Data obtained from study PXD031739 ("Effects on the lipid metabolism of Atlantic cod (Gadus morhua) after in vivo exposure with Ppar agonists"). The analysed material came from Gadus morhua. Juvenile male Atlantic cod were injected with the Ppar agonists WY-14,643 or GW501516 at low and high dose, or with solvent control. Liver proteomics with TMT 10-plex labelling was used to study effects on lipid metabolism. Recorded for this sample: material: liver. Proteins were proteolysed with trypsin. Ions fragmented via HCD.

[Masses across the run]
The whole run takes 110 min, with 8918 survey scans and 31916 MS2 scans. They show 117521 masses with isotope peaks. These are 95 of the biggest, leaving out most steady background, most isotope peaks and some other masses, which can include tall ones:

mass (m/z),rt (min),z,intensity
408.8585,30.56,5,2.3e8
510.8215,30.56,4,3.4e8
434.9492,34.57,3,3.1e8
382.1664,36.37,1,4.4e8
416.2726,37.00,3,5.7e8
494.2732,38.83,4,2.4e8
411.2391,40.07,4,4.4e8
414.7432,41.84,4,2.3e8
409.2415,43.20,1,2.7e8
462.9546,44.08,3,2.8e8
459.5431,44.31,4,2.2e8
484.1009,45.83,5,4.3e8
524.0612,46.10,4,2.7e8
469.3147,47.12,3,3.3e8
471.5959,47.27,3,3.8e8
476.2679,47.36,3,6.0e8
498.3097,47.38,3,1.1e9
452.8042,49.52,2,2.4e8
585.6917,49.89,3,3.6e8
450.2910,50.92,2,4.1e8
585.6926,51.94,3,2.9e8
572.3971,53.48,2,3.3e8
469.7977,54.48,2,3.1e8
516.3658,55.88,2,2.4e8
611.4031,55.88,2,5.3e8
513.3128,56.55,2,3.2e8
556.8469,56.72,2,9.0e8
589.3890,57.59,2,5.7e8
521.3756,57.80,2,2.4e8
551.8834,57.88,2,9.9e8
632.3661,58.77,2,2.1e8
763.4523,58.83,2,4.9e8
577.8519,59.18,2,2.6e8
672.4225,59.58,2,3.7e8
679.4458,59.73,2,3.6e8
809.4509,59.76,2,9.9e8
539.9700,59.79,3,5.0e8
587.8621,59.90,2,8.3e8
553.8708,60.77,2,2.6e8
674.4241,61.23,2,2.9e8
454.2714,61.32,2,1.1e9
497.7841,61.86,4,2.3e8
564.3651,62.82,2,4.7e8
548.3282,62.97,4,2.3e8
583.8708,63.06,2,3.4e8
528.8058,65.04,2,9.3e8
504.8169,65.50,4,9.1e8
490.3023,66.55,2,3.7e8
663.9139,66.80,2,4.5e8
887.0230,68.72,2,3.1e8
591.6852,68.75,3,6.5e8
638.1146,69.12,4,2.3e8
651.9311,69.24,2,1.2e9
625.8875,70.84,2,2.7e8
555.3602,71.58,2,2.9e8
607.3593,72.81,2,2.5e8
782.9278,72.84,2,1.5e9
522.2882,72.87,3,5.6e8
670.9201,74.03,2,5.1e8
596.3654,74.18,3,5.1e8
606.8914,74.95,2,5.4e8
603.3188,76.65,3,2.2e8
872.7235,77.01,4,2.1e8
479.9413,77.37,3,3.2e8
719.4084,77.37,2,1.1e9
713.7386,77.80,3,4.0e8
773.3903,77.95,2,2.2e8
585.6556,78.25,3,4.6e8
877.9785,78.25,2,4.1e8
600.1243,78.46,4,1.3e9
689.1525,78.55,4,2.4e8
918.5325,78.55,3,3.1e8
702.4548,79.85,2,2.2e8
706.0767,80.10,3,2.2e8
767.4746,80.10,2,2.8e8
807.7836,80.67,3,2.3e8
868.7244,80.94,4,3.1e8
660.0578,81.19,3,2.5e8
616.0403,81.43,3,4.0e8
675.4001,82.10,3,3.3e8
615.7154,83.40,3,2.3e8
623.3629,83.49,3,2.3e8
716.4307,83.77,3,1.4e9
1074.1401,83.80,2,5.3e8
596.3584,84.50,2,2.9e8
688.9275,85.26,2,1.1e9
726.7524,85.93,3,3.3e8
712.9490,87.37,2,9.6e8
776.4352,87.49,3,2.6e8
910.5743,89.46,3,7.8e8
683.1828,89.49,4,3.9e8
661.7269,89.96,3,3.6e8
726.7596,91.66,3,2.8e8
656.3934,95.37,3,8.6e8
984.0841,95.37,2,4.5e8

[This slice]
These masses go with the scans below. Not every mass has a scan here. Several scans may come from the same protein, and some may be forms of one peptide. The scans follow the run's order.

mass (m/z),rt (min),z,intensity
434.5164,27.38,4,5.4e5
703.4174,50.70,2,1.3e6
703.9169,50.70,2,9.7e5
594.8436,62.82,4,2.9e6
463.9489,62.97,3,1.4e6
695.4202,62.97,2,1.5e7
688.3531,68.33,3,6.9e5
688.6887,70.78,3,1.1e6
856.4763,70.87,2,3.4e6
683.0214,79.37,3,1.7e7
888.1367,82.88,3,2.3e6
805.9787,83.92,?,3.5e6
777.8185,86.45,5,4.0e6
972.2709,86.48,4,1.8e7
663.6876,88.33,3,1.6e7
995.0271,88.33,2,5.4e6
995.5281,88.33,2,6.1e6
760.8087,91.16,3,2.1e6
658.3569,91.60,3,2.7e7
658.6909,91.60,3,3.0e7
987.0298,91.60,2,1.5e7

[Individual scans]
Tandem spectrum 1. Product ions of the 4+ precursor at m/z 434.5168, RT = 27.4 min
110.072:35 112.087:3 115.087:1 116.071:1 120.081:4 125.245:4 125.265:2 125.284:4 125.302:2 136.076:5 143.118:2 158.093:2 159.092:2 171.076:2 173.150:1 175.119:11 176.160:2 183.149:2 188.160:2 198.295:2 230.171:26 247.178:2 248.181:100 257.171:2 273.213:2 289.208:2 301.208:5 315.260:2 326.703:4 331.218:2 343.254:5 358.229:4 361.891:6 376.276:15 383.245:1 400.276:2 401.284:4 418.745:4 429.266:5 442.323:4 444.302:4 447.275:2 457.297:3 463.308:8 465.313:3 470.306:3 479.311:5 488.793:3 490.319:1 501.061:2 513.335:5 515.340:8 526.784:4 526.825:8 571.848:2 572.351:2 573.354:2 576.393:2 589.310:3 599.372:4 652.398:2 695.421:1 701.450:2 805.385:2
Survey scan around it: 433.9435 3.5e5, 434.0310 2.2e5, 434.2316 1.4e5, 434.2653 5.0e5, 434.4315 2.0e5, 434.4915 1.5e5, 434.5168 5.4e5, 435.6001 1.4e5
Identified fragments: immonium H (110.072) | intact tag (230.171) | y2^2 (257.171) | b4^2 (326.703) | b1 (331.218) | y1 (376.276) | b5^2 (383.245) | b2 (444.302) | b6^2 (447.275) | b7-H2O^2 (488.793) | y2 (513.335) | b3 (515.340) | b4 (652.398)
Suggested sequence: [TMT6plex]-TIAHLQTVQHK[TMT6plex] as its M+1 isotope [99%]
From: Long-chain specific acyl-CoA dehydrogenase, mitochondrial (A0A8C4ZGZ4)

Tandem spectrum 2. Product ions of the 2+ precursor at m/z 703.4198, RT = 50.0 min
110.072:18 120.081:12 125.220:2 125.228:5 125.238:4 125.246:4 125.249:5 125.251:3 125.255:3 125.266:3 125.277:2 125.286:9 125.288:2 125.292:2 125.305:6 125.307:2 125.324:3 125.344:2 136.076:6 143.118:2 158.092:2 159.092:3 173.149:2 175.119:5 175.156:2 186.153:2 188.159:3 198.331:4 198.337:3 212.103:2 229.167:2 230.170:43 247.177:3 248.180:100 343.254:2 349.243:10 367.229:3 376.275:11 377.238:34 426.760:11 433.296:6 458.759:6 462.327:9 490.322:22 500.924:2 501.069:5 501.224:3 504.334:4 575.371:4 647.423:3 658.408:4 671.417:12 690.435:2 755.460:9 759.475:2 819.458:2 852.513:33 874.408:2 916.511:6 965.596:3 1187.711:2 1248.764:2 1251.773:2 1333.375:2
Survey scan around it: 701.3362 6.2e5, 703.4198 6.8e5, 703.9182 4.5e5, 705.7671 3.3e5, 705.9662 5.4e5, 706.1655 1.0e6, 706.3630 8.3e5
Identified fragments: immonium F (120.081) | intact tag (230.170) | a1 (349.243) | y1 (376.275) | b1 (377.238) | y7-CH4SO^2 (426.760) | y2 (433.296) | y7^2 (458.759) | a2 (462.327) | b2 (490.322) | y3 (504.334) | y4 (575.371) | y5-CH4SO (658.408) | p-CH4SO^2 (671.417) | y6-CH4SO (755.460) | y6 (819.458) | y7-CH4SO (852.513) | y7 (916.511) | y8-CH4SO (965.596)
Suggested sequence: [TMT6plex]-FIPPM[Oxidation]AAGK[TMT6plex] [99%]
From: Long-chain specific acyl-CoA dehydrogenase, mitochondrial (A0A8C4ZGZ4)

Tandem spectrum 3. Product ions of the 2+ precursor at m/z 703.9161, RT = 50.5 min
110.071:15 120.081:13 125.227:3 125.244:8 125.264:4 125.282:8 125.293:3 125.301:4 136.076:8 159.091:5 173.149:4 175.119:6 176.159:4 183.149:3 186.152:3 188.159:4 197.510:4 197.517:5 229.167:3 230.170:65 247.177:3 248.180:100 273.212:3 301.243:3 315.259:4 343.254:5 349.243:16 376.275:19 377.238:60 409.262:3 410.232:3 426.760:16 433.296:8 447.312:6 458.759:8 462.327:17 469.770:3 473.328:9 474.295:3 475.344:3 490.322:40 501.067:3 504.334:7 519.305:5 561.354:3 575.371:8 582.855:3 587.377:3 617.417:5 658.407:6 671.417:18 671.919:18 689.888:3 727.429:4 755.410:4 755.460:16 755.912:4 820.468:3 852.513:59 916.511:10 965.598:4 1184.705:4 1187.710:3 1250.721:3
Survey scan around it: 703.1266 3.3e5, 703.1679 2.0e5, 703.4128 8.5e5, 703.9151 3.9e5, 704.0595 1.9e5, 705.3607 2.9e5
Identified fragments: immonium F (120.081) | intact tag (230.170) | a1 (349.243) | y1 (376.275) | b1 (377.238) | y6^2 (410.232) | y7-CH4SO^2 (426.760) | y2 (433.296) | y7^2 (458.759) | a2 (462.327) | b2 (490.322) | y3 (504.334) | y4 (575.371) | b3 (587.377) | y5-CH4SO (658.407) | p-CH4SO^2 (671.417) | p-CH4SO^2+i (671.919) | y6-CH4SO (755.460) | y7-CH4SO (852.513) | y7 (916.511) | y8-CH4SO (965.598)
Suggested sequence: [TMT6plex]-FIPPM[Oxidation]AAGK[TMT6plex] as its M+1 isotope [99%]
From: Long-chain specific acyl-CoA dehydrogenase, mitochondrial (A0A8C4ZGZ4)

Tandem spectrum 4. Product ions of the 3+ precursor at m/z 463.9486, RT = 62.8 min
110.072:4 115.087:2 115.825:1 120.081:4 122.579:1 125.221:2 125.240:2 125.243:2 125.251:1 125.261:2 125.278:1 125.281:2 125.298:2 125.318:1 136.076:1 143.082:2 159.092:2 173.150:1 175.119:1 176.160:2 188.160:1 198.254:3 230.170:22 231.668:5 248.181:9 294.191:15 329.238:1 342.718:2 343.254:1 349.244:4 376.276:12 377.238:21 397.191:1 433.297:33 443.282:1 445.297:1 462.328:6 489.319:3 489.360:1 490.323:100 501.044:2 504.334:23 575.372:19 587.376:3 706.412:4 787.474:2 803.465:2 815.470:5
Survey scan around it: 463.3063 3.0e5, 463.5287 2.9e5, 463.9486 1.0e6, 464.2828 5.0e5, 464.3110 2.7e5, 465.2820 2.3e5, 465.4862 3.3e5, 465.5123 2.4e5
Against scan 2, the neutral mass is about 16.00 Da lighter. The peaks in common include scan 2's b1, b2, y1, y2, y3 and y4. Shifted by that mass: that scan's y6 to 803.465.
Identified fragments: int(AA-CO) (115.087) | immonium F (120.081) | int(AA) (143.082) | intact tag (230.170) | a1 (349.244) | y1 (376.276) | b1 (377.238) | int(PPMA) (397.191) | y2 (433.297) | a2 (462.328) | b2 (490.323) | y3 (504.334) | y4 (575.372) | b3 (587.376) | y5 (706.412) | a5 (787.474) | y6 (803.465) | b5 (815.470)
Suggested sequence: [TMT6plex]-FIPPMAAGK[TMT6plex] [99%]
From: Long-chain specific acyl-CoA dehydrogenase, mitochondrial (A0A8C4ZGZ4)

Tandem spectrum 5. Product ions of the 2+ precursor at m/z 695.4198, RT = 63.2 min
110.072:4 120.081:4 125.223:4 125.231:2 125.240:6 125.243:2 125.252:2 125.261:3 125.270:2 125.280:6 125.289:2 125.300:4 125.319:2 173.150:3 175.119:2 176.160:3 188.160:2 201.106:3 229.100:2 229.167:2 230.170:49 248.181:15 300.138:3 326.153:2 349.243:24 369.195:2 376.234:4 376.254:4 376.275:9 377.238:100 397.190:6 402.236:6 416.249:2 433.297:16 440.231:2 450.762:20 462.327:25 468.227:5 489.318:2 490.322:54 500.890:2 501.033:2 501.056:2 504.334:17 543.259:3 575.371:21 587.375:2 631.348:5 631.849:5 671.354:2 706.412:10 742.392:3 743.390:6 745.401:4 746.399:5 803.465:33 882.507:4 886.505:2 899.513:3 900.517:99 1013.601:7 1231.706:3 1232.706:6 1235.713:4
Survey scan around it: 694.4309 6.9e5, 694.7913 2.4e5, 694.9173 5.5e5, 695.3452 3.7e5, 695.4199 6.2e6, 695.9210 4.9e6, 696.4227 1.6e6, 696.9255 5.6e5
The same neutral mass as scan 4, at another charge and at about the same time. Shared peaks include scan 4's b2, b3, y1, y2, y3, y4, y5 and y6.
Identified fragments: immonium F (120.081) | int(PM-CO) (201.106) | int(PM) (229.100) | intact tag (230.170) | int(PMA) (300.138) | int(PPM) (326.153) | a1 (349.243) | y1 (376.275) | b1 (377.238) | int(PPMA) (397.190) | y6^2 (402.236) | y2 (433.297) | y7^2 (450.762) | a2 (462.327) | int(PPMAA) (468.227) | b2 (490.322) | y3 (504.334) | y4 (575.371) | b3 (587.375) | y5 (706.412) | y6 (803.465) | b6 (886.505) | y7 (900.517) | y8 (1013.601)
Suggested sequence: [TMT6plex]-FIPPMAAGK[TMT6plex] [99%]
From: Long-chain specific acyl-CoA dehydrogenase, mitochondrial (A0A8C4ZGZ4)

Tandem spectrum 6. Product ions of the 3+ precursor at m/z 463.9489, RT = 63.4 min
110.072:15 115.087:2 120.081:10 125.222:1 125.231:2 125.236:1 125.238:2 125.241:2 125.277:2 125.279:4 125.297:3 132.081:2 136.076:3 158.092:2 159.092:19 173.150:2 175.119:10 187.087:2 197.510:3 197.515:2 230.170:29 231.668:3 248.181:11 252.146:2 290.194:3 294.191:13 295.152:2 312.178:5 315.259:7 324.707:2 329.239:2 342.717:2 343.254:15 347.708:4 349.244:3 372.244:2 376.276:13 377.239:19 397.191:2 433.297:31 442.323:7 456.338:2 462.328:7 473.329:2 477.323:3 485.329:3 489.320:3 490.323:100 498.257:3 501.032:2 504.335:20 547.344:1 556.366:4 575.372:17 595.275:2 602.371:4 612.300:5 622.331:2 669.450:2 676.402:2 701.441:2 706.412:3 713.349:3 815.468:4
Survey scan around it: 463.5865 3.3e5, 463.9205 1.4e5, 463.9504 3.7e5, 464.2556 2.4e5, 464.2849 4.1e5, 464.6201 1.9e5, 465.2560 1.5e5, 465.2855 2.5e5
Same neutral mass as scan 5, at another charge and at about the same time. The peaks in common include that scan's b1, b2, y1, y2, y3, y4 and y5.
Identified fragments: immonium F (120.081) | intact tag (230.170) | a1 (349.244) | y1 (376.276) | b1 (377.239) | int(PPMA) (397.191) | y2 (433.297) | a2 (462.328) | b2 (490.323) | y3 (504.335) | y4 (575.372) | y5 (706.412) | b5 (815.468)
Suggested sequence: [TMT6plex]-FIPPMAAGK[TMT6plex] [99%]
From: Long-chain specific acyl-CoA dehydrogenase, mitochondrial (A0A8C4ZGZ4)

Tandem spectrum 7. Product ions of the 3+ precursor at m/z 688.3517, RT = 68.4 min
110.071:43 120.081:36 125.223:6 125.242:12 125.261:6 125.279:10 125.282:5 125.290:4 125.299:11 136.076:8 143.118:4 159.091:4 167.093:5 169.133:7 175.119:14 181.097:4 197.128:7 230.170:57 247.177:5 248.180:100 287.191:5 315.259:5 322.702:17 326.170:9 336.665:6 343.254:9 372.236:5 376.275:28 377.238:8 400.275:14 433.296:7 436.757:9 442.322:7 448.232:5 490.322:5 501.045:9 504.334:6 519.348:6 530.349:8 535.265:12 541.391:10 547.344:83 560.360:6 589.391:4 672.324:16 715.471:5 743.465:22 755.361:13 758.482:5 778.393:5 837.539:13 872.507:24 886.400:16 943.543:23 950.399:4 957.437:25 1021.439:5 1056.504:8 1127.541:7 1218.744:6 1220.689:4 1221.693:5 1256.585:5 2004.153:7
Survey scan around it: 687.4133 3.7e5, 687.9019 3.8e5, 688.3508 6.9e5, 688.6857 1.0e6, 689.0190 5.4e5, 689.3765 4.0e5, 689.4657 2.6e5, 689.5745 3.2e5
Identified fragments: immonium H (110.071) | immonium F (120.081) | y1 (175.119) | intact tag (230.170) | b1 (287.191) | int(PVE) (326.170) | y5^2 (336.665) | b2 (400.275) | y3 (448.232) | a3 (519.348) | y4 (535.265) | b3 (547.344) | y5 (672.324) | a5 (715.471) | b5 (743.465) | y6-CH4SO (755.361) | b6 (872.507) | y7-CH4SO (886.400) | b7 (943.543) | y7 (950.399) | y8-CH4SO (957.437) | y8 (1021.439) | y9-CH4SO (1056.504) | y10-CH4SO (1127.541) | y11-CH4SO (1256.585)
Suggested sequence: [TMT6plex]-GLFPVEAVAMM[Oxidation]HSIC[Carbamidomethyl]R [55%]; else [TMT6plex]-GLFPVEAVAM[Oxidation]MHSIC[Carbamidomethyl]R [45%]
From: Pyruvate kinase (pklr, A0A8C4ZWN1)

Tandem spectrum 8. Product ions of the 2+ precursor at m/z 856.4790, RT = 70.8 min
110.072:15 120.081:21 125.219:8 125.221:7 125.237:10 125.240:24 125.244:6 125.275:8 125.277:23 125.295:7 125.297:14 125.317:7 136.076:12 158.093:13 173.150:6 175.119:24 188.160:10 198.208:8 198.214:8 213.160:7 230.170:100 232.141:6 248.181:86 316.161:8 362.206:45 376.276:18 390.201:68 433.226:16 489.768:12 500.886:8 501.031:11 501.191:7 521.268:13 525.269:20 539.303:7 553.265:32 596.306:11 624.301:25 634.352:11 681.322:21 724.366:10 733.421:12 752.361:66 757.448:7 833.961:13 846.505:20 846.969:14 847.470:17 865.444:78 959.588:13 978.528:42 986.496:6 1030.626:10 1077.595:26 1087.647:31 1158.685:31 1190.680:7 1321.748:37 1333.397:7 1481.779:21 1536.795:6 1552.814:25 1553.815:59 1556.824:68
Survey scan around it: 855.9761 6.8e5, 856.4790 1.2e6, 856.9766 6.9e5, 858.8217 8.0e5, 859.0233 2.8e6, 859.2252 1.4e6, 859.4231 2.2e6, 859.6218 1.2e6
Identified fragments: immonium Y (136.076) | y1-NH3 (158.093) | y1 (175.119) | int(IV) (213.160) | intact tag (230.170) | y2 (232.141) | y3-NH3 (316.161) | a1 (362.206) | b1 (390.201) | y5 (521.268) | a2 (525.269) | b2 (553.265) | a3 (596.306) | b3 (624.301) | y6 (634.352) | b4 (681.322) | a5 (724.366) | y7 (733.421) | b5 (752.361) | y8 (846.505) | p-H2O^2 (846.969) | p-H2O^2+i (847.470) | b6 (865.444) | y9 (959.588) | b7 (978.528) | y10 (1030.626) | b8 (1077.595) | y11 (1087.647) | y12 (1158.685) | b9 (1190.680) | y13 (1321.748)
Suggested sequence: [TMT6plex]-C[Carbamidomethyl]YAGAIIVLSTTGR as its M+1 isotope [99%]
From: Pyruvate kinase (pklr, A0A8C4ZWN1)

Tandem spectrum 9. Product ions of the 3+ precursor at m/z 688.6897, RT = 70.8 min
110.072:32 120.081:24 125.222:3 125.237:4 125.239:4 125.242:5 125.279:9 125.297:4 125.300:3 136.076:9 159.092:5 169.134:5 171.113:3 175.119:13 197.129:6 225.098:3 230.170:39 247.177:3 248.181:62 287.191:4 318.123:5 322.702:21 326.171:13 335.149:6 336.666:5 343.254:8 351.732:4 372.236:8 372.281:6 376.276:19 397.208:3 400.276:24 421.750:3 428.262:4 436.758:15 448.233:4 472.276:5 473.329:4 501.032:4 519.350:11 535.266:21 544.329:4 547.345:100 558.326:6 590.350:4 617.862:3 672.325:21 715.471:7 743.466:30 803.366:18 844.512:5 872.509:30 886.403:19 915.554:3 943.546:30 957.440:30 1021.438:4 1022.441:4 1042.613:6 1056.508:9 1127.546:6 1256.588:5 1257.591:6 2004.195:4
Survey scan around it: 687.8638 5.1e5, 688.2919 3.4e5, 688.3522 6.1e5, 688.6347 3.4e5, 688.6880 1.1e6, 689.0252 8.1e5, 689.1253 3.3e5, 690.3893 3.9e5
Identified fragments: immonium H (110.072) | immonium F (120.081) | int(PV-CO) (169.134) | int(AV) (171.113) | y1 (175.119) | int(PV) (197.129) | int(HS) (225.098) | intact tag (230.170) | b1 (287.191) | y2-NH3 (318.123) | int(PVE) (326.171) | y2 (335.149) | y5^2 (336.666) | a2 (372.281) | int(PVEA) (397.208) | b2 (400.276) | y3 (448.233) | a3 (519.350) | y4 (535.266) | b3 (547.345) | y5 (672.325) | a5 (715.471) | b5 (743.466) | y6 (803.366) | a6 (844.512) | b6 (872.509) | y7-CH4SO (886.403) | a7 (915.554) | b7 (943.546) | y8-CH4SO (957.440) | y8 (1021.438) | y8+i (1022.441) | b8 (1042.613) | y9-CH4SO (1056.508) | y10-CH4SO (1127.546) | y11-CH4SO (1256.588) | y11-CH4SO+i (1257.591)
Suggested sequence: [TMT6plex]-GLFPVEAVAM[Oxidation]MHSIC[Carbamidomethyl]R as its M+1 isotope [98%]
From: Pyruvate kinase (pklr, A0A8C4ZWN1)

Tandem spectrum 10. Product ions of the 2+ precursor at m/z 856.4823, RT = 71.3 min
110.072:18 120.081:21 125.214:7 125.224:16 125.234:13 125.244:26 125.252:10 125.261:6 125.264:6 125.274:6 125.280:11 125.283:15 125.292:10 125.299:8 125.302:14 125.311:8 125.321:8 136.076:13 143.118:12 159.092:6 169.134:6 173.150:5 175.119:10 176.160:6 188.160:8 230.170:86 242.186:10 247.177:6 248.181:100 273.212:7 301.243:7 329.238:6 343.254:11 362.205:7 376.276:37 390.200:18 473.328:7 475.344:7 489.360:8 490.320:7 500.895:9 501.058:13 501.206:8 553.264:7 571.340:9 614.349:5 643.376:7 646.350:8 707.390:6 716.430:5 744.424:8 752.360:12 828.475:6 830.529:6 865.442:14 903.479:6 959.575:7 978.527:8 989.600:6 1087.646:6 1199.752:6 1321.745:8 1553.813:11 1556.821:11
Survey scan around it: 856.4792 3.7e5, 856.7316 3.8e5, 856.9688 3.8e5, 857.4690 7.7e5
Identified fragments: immonium Y (136.076) | y1 (175.119) | intact tag (230.170) | a1 (362.205) | b1 (390.200) | b2 (553.264) | b5 (752.360) | b6 (865.442) | b7 (978.527) | y11 (1087.646) | y13 (1321.745)
Suggested sequence: [TMT6plex]-C[Carbamidomethyl]YAGAIIVLSTTGR as its M+1 isotope [75%]; else anything else [25%]
From: Pyruvate kinase (pklr, A0A8C4ZWN1), if the peptide is right

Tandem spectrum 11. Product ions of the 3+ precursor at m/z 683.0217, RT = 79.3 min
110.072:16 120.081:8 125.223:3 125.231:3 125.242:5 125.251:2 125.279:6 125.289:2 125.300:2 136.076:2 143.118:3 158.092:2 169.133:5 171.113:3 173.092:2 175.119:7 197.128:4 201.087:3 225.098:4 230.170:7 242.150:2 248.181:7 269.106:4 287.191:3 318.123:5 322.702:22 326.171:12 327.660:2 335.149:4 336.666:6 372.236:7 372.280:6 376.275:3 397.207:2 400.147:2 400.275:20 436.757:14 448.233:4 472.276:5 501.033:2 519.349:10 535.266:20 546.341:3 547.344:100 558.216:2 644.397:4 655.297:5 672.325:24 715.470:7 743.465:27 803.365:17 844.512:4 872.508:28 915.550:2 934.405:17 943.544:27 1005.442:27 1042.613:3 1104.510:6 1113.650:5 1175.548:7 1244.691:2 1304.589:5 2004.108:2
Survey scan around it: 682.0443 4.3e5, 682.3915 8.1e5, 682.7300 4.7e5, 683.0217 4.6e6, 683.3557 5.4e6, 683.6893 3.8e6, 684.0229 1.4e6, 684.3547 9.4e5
Identified fragments: immonium H (110.072) | immonium F (120.081) | int(AV-CO) (143.118) | y1-NH3 (158.092) | int(PV-CO) (169.133) | int(AV) (171.113) | int(EA-CO) (173.092) | y1 (175.119) | int(PV) (197.128) | int(EA) (201.087) | int(HS) (225.098) | intact tag (230.170) | int(AVA) (242.150) | int(MH) (269.106) | b1 (287.191) | y2-NH3 (318.123) | int(PVE) (326.171) | y5-H2O^2 (327.660) | y2 (335.149) | y5^2 (336.666) | a2 (372.280) | int(PVEA) (397.207) | int(MMH) (400.147) | b2 (400.275) | y3 (448.233) | a3 (519.349) | y4 (535.266) | b3 (547.344) | b4 (644.397) | y5-NH3 (655.297) | y5 (672.325) | a5 (715.470) | b5 (743.465) | y6 (803.365) | a6 (844.512) | b6 (872.508) | a7 (915.550) | y7 (934.405) | b7 (943.544) | y8 (1005.442) | b8 (1042.613) | y9 (1104.510) | b9 (1113.650) | y10 (1175.548) | b10 (1244.691) | y11 (1304.589)
Suggested sequence: [TMT6plex]-GLFPVEAVAMMHSIC[Carbamidomethyl]R [99%]
From: Pyruvate kinase (pklr, A0A8C4ZWN1)

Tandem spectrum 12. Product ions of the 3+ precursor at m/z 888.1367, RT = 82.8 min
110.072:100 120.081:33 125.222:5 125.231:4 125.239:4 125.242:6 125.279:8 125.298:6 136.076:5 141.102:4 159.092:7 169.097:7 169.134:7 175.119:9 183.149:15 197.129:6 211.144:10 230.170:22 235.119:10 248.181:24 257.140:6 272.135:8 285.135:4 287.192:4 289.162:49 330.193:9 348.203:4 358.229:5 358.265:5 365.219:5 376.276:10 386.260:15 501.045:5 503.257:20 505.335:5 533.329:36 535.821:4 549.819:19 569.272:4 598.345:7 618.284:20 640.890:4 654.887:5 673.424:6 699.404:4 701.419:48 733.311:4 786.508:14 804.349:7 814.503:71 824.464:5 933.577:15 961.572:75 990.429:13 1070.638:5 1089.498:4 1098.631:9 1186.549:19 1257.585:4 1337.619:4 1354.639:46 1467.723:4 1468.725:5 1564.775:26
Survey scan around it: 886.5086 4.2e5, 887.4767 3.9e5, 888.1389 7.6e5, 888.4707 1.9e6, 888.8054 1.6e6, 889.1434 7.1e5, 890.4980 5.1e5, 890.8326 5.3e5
Identified fragments: immonium H (110.072) | immonium F (120.081) | int(PA-CO) (141.102) | immonium W (159.092) | int(PA) (169.097) | int(PV-CO) (169.134) | y1 (175.119) | int(PL-CO) (183.149) | int(PV) (197.129) | int(PL) (211.144) | intact tag (230.170) | int(HP) (235.119) | int(FH-CO) (257.140) | y2-NH3 (272.135) | int(FH) (285.135) | b1 (287.192) | y2 (289.162) | int(HPL) (348.203) | a2 (358.265) | int(PAPV) (365.219) | b2 (386.260) | y4 (503.257) | a3 (505.335) | b3 (533.329) | b8^2 (549.819) | int(PVWAD) (569.272) | b9^2 (598.345) | y5 (618.284) | b10^2 (654.887) | a5 (673.424) | b5 (701.419) | y6 (733.311) | a6 (786.508) | y7 (804.349) | b6 (814.503) | a7 (933.577) | b7 (961.572) | y8 (990.429) | a8 (1070.638) | y9 (1089.498) | b8 (1098.631) | y10 (1186.549) | y11 (1257.585) | y12-NH3 (1337.619) | y12 (1354.639) | y13 (1467.723) | y13+i (1468.725) | y14 (1564.775)
Suggested sequence: [TMT6plex]-GVFPALFHPLPAPVWADDVDNR [99%]
From: Pyruvate kinase (pklr, A0A8C4ZWN1)

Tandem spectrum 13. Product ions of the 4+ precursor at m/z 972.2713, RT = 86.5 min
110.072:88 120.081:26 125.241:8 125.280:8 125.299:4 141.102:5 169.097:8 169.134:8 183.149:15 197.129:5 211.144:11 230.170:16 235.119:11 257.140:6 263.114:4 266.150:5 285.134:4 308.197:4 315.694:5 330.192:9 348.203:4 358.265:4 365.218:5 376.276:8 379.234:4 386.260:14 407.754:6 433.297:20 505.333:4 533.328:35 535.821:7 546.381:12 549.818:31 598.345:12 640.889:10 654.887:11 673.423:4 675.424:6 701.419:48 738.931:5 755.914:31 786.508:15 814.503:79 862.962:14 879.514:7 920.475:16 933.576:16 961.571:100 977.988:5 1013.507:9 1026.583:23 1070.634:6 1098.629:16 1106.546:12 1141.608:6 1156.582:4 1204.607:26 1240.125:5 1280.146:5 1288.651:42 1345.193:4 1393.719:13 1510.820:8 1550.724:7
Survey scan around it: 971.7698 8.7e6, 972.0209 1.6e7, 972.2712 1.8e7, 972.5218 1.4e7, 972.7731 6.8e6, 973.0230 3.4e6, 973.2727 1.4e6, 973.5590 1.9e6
Identified fragments: immonium H (110.072) | immonium F (120.081) | int(PA-CO) (141.102) | int(PA) (169.097) | int(PV-CO) (169.134) | int(PL-CO) (183.149) | int(PV) (197.129) | int(PL) (211.144) | intact tag (230.170) | int(HP) (235.119) | int(FH-CO) (257.140) | int(PAP) (266.150) | int(FH) (285.134) | int(PLP) (308.197) | int(HPL) (348.203) | a2 (358.265) | int(PAPV) (365.218) | y1 (376.276) | int(PLPA) (379.234) | b2 (386.260) | y2 (433.297) | a3 (505.333) | b3 (533.328) | y3 (546.381) | b8^2 (549.818) | b9^2 (598.345) | b10^2 (654.887) | a5 (673.423) | y4 (675.424) | b5 (701.419) | b12^2 (738.931) | y11^2 (755.914) | a6 (786.508) | b6 (814.503) | y13^2 (862.962) | y6 (879.514) | y14^2 (920.475) | a7 (933.576) | b7 (961.571) | y15^2 (977.988) | y16^2 (1013.507) | y7 (1026.583) | a8 (1070.634) | b8 (1098.629) | y17^2 (1106.546) | y8 (1141.608) | y19^2 (1204.607) | y20^2 (1240.125) | y21-NH3^2 (1280.146) | y21^2 (1288.651) | y22^2 (1345.193) | y23^2 (1393.719) | y11 (1510.820)
Suggested sequence: [TMT6plex]-GVFPALFHPLPAPVWADDVDNRVDFGFEIGK[TMT6plex] as its M+2 isotope [99%]
From: Pyruvate kinase (pklr, A0A8C4ZWN1)

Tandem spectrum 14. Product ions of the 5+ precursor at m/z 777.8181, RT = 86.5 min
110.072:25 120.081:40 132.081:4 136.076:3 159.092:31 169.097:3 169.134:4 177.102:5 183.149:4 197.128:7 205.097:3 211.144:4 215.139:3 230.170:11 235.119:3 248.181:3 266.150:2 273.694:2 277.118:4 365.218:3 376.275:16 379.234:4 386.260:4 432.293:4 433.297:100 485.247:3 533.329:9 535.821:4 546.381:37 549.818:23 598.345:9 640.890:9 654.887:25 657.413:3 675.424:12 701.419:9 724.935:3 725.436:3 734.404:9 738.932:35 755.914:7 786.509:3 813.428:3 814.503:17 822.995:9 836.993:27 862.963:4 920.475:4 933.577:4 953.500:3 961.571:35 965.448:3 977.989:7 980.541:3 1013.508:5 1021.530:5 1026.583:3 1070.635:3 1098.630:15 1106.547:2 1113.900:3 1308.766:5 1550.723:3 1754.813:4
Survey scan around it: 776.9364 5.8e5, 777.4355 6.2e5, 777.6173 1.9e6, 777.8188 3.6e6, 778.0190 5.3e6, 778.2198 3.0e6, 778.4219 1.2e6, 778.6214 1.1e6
Identified fragments: immonium H (110.072) | immonium F (120.081) | immonium W (159.092) | int(PA) (169.097) | int(PV-CO) (169.134) | int(FG-CO) (177.102) | int(PL-CO) (183.149) | int(PV) (197.128) | int(FG) (205.097) | int(PL) (211.144) | intact tag (230.170) | int(HP) (235.119) | int(PAP) (266.150) | y3^2 (273.694) | int(FE) (277.118) | int(PAPV) (365.218) | y1 (376.275) | int(PLPA) (379.234) | b2 (386.260) | y2 (433.297) | int(VDNR) (485.247) | b3 (533.329) | y3 (546.381) | b8^2 (549.818) | b9^2 (598.345) | b10^2 (654.887) | y4-H2O (657.413) | y4 (675.424) | b5 (701.419) | b12^2 (738.932) | y11^2 (755.914) | a6 (786.509) | y12^2 (813.428) | b6 (814.503) | b14^2 (836.993) | y13^2 (862.963) | y14^2 (920.475) | a7 (933.577) | b24^3 (953.500) | b7 (961.571) | y15^2 (977.989) | y16^2 (1013.508) | b26^3 (1021.530) | y7 (1026.583) | a8 (1070.635) | b8 (1098.630) | y17^2 (1106.547) | b10 (1308.766)
Suggested sequence: [TMT6plex]-GVFPALFHPLPAPVWADDVDNRVDFGFEIGK[TMT6plex] as its M+1 isotope [99%]
From: Pyruvate kinase (pklr, A0A8C4ZWN1)

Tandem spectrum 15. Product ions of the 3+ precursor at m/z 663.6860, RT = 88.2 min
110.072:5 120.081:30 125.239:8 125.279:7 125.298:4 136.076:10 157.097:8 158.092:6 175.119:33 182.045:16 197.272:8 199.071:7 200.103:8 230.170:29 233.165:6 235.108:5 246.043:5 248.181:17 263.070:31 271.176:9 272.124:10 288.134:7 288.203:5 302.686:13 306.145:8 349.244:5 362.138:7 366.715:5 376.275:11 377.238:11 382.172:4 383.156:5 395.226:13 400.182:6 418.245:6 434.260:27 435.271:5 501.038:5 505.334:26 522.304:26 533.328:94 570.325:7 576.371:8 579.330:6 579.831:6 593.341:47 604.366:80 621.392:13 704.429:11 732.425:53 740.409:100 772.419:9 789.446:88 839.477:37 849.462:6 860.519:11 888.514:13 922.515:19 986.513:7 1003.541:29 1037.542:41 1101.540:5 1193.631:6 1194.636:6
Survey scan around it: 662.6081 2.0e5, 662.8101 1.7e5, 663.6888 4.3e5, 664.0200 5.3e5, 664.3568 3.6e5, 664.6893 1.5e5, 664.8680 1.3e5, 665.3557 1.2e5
Identified fragments: immonium F (120.081) | int(GV) (157.097) | y1-NH3 (158.092) | y1 (175.119) | int(AQ) (200.103) | intact tag (230.170) | int(SF) (235.108) | int(DM[Oxidation]) (263.070) | y2-NH3 (271.176) | int(GVD) (272.124) | int(FAS-H2O) (288.134) | y2 (288.203) | int(FAS) (306.145) | a1 (349.244) | int(VDM[Oxidation]) (362.138) | b1 (377.238) | int(QGVD) (400.182) | y3-NH3 (418.245) | b2 (434.260) | y3 (435.271) | a3 (505.334) | y4 (522.304) | b3 (533.328) | a4 (576.371) | y5 (593.341) | b4 (604.366) | a5 (704.429) | b5 (732.425) | y6 (740.409) | b6-NH3 (772.419) | b6 (789.446) | y7 (839.477) | a7 (860.519) | b7 (888.514) | y8-CH4SO (922.515) | y8 (986.513) | b8 (1003.541) | y9-CH4SO (1037.542) | y9 (1101.540) | y11-CH4SO (1193.631) | y11-CH4SO+i (1194.636)
Suggested sequence: [TMT6plex]-FGVAQGVDM[Oxidation]VFASFIR [99%]
From: Pyruvate kinase (pklr, A0A8C4ZWN1)

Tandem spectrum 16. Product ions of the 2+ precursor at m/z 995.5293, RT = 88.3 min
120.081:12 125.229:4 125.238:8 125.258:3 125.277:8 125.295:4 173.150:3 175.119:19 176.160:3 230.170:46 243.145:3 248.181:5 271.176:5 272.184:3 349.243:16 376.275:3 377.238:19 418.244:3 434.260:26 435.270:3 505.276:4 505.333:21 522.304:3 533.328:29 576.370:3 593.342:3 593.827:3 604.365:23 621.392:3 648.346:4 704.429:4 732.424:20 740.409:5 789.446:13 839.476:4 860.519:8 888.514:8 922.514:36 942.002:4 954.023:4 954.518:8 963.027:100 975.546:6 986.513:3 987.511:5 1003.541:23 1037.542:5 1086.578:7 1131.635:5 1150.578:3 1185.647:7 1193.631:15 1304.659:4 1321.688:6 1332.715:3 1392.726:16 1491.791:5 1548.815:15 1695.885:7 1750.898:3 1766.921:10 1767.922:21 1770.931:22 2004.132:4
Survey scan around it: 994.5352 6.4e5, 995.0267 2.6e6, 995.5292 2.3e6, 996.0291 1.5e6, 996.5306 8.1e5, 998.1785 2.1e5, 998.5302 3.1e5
Identified fragments: immonium F (120.081) | y1 (175.119) | intact tag (230.170) | y2-NH3 (271.176) | a1 (349.243) | b1 (377.238) | y3-NH3 (418.244) | b2 (434.260) | y3 (435.270) | y4-NH3 (505.276) | a3 (505.333) | y4 (522.304) | b3 (533.328) | a4 (576.370) | y5 (593.342) | b4 (604.365) | a5 (704.429) | b5 (732.424) | y6 (740.409) | b6 (789.446) | y7 (839.476) | a7 (860.519) | b7 (888.514) | y8-CH4SO (922.514) | p-CH4SO^2 (963.027) | a8 (975.546) | y8 (986.513) | y8+i (987.511) | b8 (1003.541) | y9-CH4SO (1037.542) | b9-CH4SO (1086.578) | b9 (1150.578) | b10-CH4SO (1185.647) | y11-CH4SO (1193.631) | y12-CH4SO (1321.688) | b11-CH4SO (1332.715) | y13-CH4SO (1392.726) | y14-CH4SO (1491.791) | y15-CH4SO (1548.815)
Suggested sequence: [TMT6plex]-FGVAQGVDM[Oxidation]VFASFIR as its M+1 isotope [99%]
From: Pyruvate kinase (pklr, A0A8C4ZWN1)

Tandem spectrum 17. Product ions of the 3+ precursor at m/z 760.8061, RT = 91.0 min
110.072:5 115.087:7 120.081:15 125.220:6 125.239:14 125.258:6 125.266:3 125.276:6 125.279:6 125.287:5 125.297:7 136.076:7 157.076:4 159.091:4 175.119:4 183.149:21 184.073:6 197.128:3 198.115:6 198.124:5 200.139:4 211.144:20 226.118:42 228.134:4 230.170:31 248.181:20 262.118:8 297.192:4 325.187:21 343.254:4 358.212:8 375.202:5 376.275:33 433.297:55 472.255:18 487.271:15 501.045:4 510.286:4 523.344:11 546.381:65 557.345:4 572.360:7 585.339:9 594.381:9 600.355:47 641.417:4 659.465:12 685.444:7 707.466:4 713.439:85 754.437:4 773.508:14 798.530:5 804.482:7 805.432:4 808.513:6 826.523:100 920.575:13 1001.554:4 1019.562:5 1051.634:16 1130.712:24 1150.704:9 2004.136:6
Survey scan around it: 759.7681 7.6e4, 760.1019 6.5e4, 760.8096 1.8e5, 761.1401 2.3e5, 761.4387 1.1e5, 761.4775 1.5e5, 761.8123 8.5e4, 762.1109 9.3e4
Identified fragments: immonium F (120.081) | int(IP-CO) (183.149) | int(VP) (197.128) | int(PQ-CO) (198.124) | int(QV-CO) (200.139) | int(IP) (211.144) | int(PQ) (226.118) | int(QV) (228.134) | intact tag (230.170) | int(FN) (262.118) | int(PQV) (325.187) | int(PLF) (358.212) | int(LFN) (375.202) | y1 (376.275) | y2 (433.297) | int(PLFN) (472.255) | b2 (487.271) | y3 (546.381) | y8-NH3^2 (557.345) | a3 (572.360) | int(PLFNI) (585.339) | b3 (600.355) | y4 (659.465) | a4 (685.444) | b4 (713.439) | y5 (773.508) | a5 (798.530) | b5-H2O (808.513) | b5 (826.523) | y6 (920.575) | b7 (1051.634) | y8 (1130.712) | b8 (1150.704)
Suggested sequence: [TMT6plex]-EQLIIPQVPLFNILGK[TMT6plex] [99%]
From: ubiquitinyl hydrolase 1 (usp39, A0A8C4ZFM4)

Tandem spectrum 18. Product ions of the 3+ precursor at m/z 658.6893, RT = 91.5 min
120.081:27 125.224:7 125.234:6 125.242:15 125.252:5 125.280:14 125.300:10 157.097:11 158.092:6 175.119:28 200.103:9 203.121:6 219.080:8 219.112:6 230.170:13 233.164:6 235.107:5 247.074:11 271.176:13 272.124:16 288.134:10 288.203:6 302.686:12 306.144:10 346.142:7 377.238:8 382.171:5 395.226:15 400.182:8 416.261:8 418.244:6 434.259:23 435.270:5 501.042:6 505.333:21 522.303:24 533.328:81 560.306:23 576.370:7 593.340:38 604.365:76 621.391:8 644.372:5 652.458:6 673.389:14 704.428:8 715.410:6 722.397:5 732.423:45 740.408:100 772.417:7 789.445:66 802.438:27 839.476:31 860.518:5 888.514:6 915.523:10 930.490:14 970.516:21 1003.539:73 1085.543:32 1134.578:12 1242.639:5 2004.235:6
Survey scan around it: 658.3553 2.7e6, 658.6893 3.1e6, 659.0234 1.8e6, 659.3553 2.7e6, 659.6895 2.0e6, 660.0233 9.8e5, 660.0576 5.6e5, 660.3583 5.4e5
Identified fragments: immonium F (120.081) | int(GV) (157.097) | y1-NH3 (158.092) | y1 (175.119) | int(AQ) (200.103) | int(DM-CO) (219.080) | int(FA) (219.112) | intact tag (230.170) | int(SF) (235.107) | int(DM) (247.074) | y2-NH3 (271.176) | int(GVD) (272.124) | int(FAS-H2O) (288.134) | y2 (288.203) | int(FAS) (306.144) | int(VDM) (346.142) | b1 (377.238) | int(QGVD) (400.182) | y3-NH3 (418.244) | b2 (434.259) | y3 (435.270) | a3 (505.333) | y4 (522.303) | b3 (533.328) | a4 (576.370) | y5 (593.340) | b4 (604.365) | a5 (704.428) | y6-H2O (722.397) | b5 (732.423) | y6 (740.408) | b6-NH3 (772.417) | b6 (789.445) | y7 (839.476) | a7 (860.518) | b7 (888.514) | y8 (970.516) | b8 (1003.539) | y9 (1085.543) | b9 (1134.578)
Suggested sequence: [TMT6plex]-FGVAQGVDMVFASFIR as its M+1 isotope [99%]
From: Pyruvate kinase (pklr, A0A8C4ZWN1)

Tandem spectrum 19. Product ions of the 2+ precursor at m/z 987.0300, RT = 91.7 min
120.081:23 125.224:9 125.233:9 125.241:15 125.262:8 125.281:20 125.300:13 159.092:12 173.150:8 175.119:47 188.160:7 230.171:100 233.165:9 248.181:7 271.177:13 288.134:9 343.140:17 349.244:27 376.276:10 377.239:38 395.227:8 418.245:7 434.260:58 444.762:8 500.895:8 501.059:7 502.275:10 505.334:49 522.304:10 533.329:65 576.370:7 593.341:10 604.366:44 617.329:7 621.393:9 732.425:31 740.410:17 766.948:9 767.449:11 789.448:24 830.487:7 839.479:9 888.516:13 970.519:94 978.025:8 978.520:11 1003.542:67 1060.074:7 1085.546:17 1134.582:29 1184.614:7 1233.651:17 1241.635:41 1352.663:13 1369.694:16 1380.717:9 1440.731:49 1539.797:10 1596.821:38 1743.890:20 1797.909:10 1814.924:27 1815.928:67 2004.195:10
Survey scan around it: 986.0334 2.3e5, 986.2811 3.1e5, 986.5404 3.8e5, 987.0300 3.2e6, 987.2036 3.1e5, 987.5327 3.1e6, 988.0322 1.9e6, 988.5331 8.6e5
Relative to scan 15, this peptide measures about 15.99 Da lighter. Recurring here: that scan's b6, b7, b8, y1, y4, y5, y6 and y7. Moved by the same mass: that scan's y8 to 970.519, y9 to 1085.546.
Identified fragments: immonium F (120.081) | y1 (175.119) | intact tag (230.171) | y2-NH3 (271.177) | a1 (349.244) | b1 (377.239) | y3-NH3 (418.245) | b2 (434.260) | a3 (505.334) | y4 (522.304) | b3 (533.329) | a4 (576.370) | y5 (593.341) | b4 (604.366) | b5 (732.425) | y6 (740.410) | b6 (789.448) | y7 (839.479) | b7 (888.516) | y8 (970.519) | p-H2O^2 (978.025) | p-NH3^2 (978.520) | b8 (1003.542) | y9 (1085.546) | b9 (1134.582) | y10 (1184.614) | b10 (1233.651) | y11 (1241.635) | y12-NH3 (1352.663) | y12 (1369.694) | b11 (1380.717) | y13 (1440.731) | y14 (1539.797) | y15 (1596.821)
Suggested sequence: [TMT6plex]-FGVAQGVDMVFASFIR [99%]
From: Pyruvate kinase (pklr, A0A8C4ZWN1)

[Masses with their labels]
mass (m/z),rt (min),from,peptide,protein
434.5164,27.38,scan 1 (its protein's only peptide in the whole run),[TMT6plex]-TIAHLQTVQHK[TMT6plex] as its M+1 isotope,"Long-chain specific acyl-CoA dehydrogenase, mitochondrial (A0A8C4ZGZ4) (rests on one peptide)"
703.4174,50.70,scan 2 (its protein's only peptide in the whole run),[TMT6plex]-FIPPM[Oxidation]AAGK[TMT6plex],"Long-chain specific acyl-CoA dehydrogenase, mitochondrial (A0A8C4ZGZ4) (rests on one peptide)"
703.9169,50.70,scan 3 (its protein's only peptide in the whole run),[TMT6plex]-FIPPM[Oxidation]AAGK[TMT6plex] as its M+1 isotope,"Long-chain specific acyl-CoA dehydrogenase, mitochondrial (A0A8C4ZGZ4) (rests on one peptide)"
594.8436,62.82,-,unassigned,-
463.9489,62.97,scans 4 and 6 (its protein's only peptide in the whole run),[TMT6plex]-FIPPMAAGK[TMT6plex],"Long-chain specific acyl-CoA dehydrogenase, mitochondrial (A0A8C4ZGZ4) (rests on one peptide)"
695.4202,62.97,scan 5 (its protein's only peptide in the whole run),[TMT6plex]-FIPPMAAGK[TMT6plex],"Long-chain specific acyl-CoA dehydrogenase, mitochondrial (A0A8C4ZGZ4) (rests on one peptide)"
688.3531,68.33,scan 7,[TMT6plex]-GLFPVEAVAMM[Oxidation]HSIC[Carbamidomethyl]R (site uncertain),pklr
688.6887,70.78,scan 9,[TMT6plex]-GLFPVEAVAM[Oxidation]MHSIC[Carbamidomethyl]R as its M+1 isotope,pklr
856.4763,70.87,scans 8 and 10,[TMT6plex]-C[Carbamidomethyl]YAGAIIVLSTTGR as its M+1 isotope,pklr
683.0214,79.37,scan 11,[TMT6plex]-GLFPVEAVAMMHSIC[Carbamidomethyl]R,pklr
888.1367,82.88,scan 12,[TMT6plex]-GVFPALFHPLPAPVWADDVDNR,pklr
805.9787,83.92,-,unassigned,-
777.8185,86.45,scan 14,[TMT6plex]-GVFPALFHPLPAPVWADDVDNRVDFGFEIGK[TMT6plex] as its M+1 isotope,pklr
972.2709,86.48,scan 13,[TMT6plex]-GVFPALFHPLPAPVWADDVDNRVDFGFEIGK[TMT6plex] as its M+2 isotope,pklr
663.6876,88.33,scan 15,[TMT6plex]-FGVAQGVDM[Oxidation]VFASFIR,pklr
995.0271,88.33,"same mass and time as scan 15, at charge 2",[TMT6plex]-FGVAQGVDM[Oxidation]VFASFIR,pklr
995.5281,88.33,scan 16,[TMT6plex]-FGVAQGVDM[Oxidation]VFASFIR as its M+1 isotope,pklr
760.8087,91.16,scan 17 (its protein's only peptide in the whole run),[TMT6plex]-EQLIIPQVPLFNILGK[TMT6plex],usp39 (rests on one peptide)
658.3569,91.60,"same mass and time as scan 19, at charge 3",[TMT6plex]-FGVAQGVDMVFASFIR,pklr
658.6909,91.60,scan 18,[TMT6plex]-FGVAQGVDMVFASFIR as its M+1 isotope,pklr
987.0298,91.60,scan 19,[TMT6plex]-FGVAQGVDMVFASFIR,pklr

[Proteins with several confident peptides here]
- Scans 1, 2, 3, 4, 5 and 6: 2 peptides of Long-chain specific acyl-CoA dehydrogenase, mitochondrial (A0A8C4ZGZ4). These scans cover residues 167-175 and 333-343 of its 451 residues.
- Scans 7, 8, 9, 11, 12, 13, 14, 15, 16, 18 and 19: 5 peptides of Pyruvate kinase (pklr, A0A8C4ZWN1). These scans cover residues 273-288, 410-425, 465-478 and 510-540 of its 573 residues. Scan 10 may belong here too.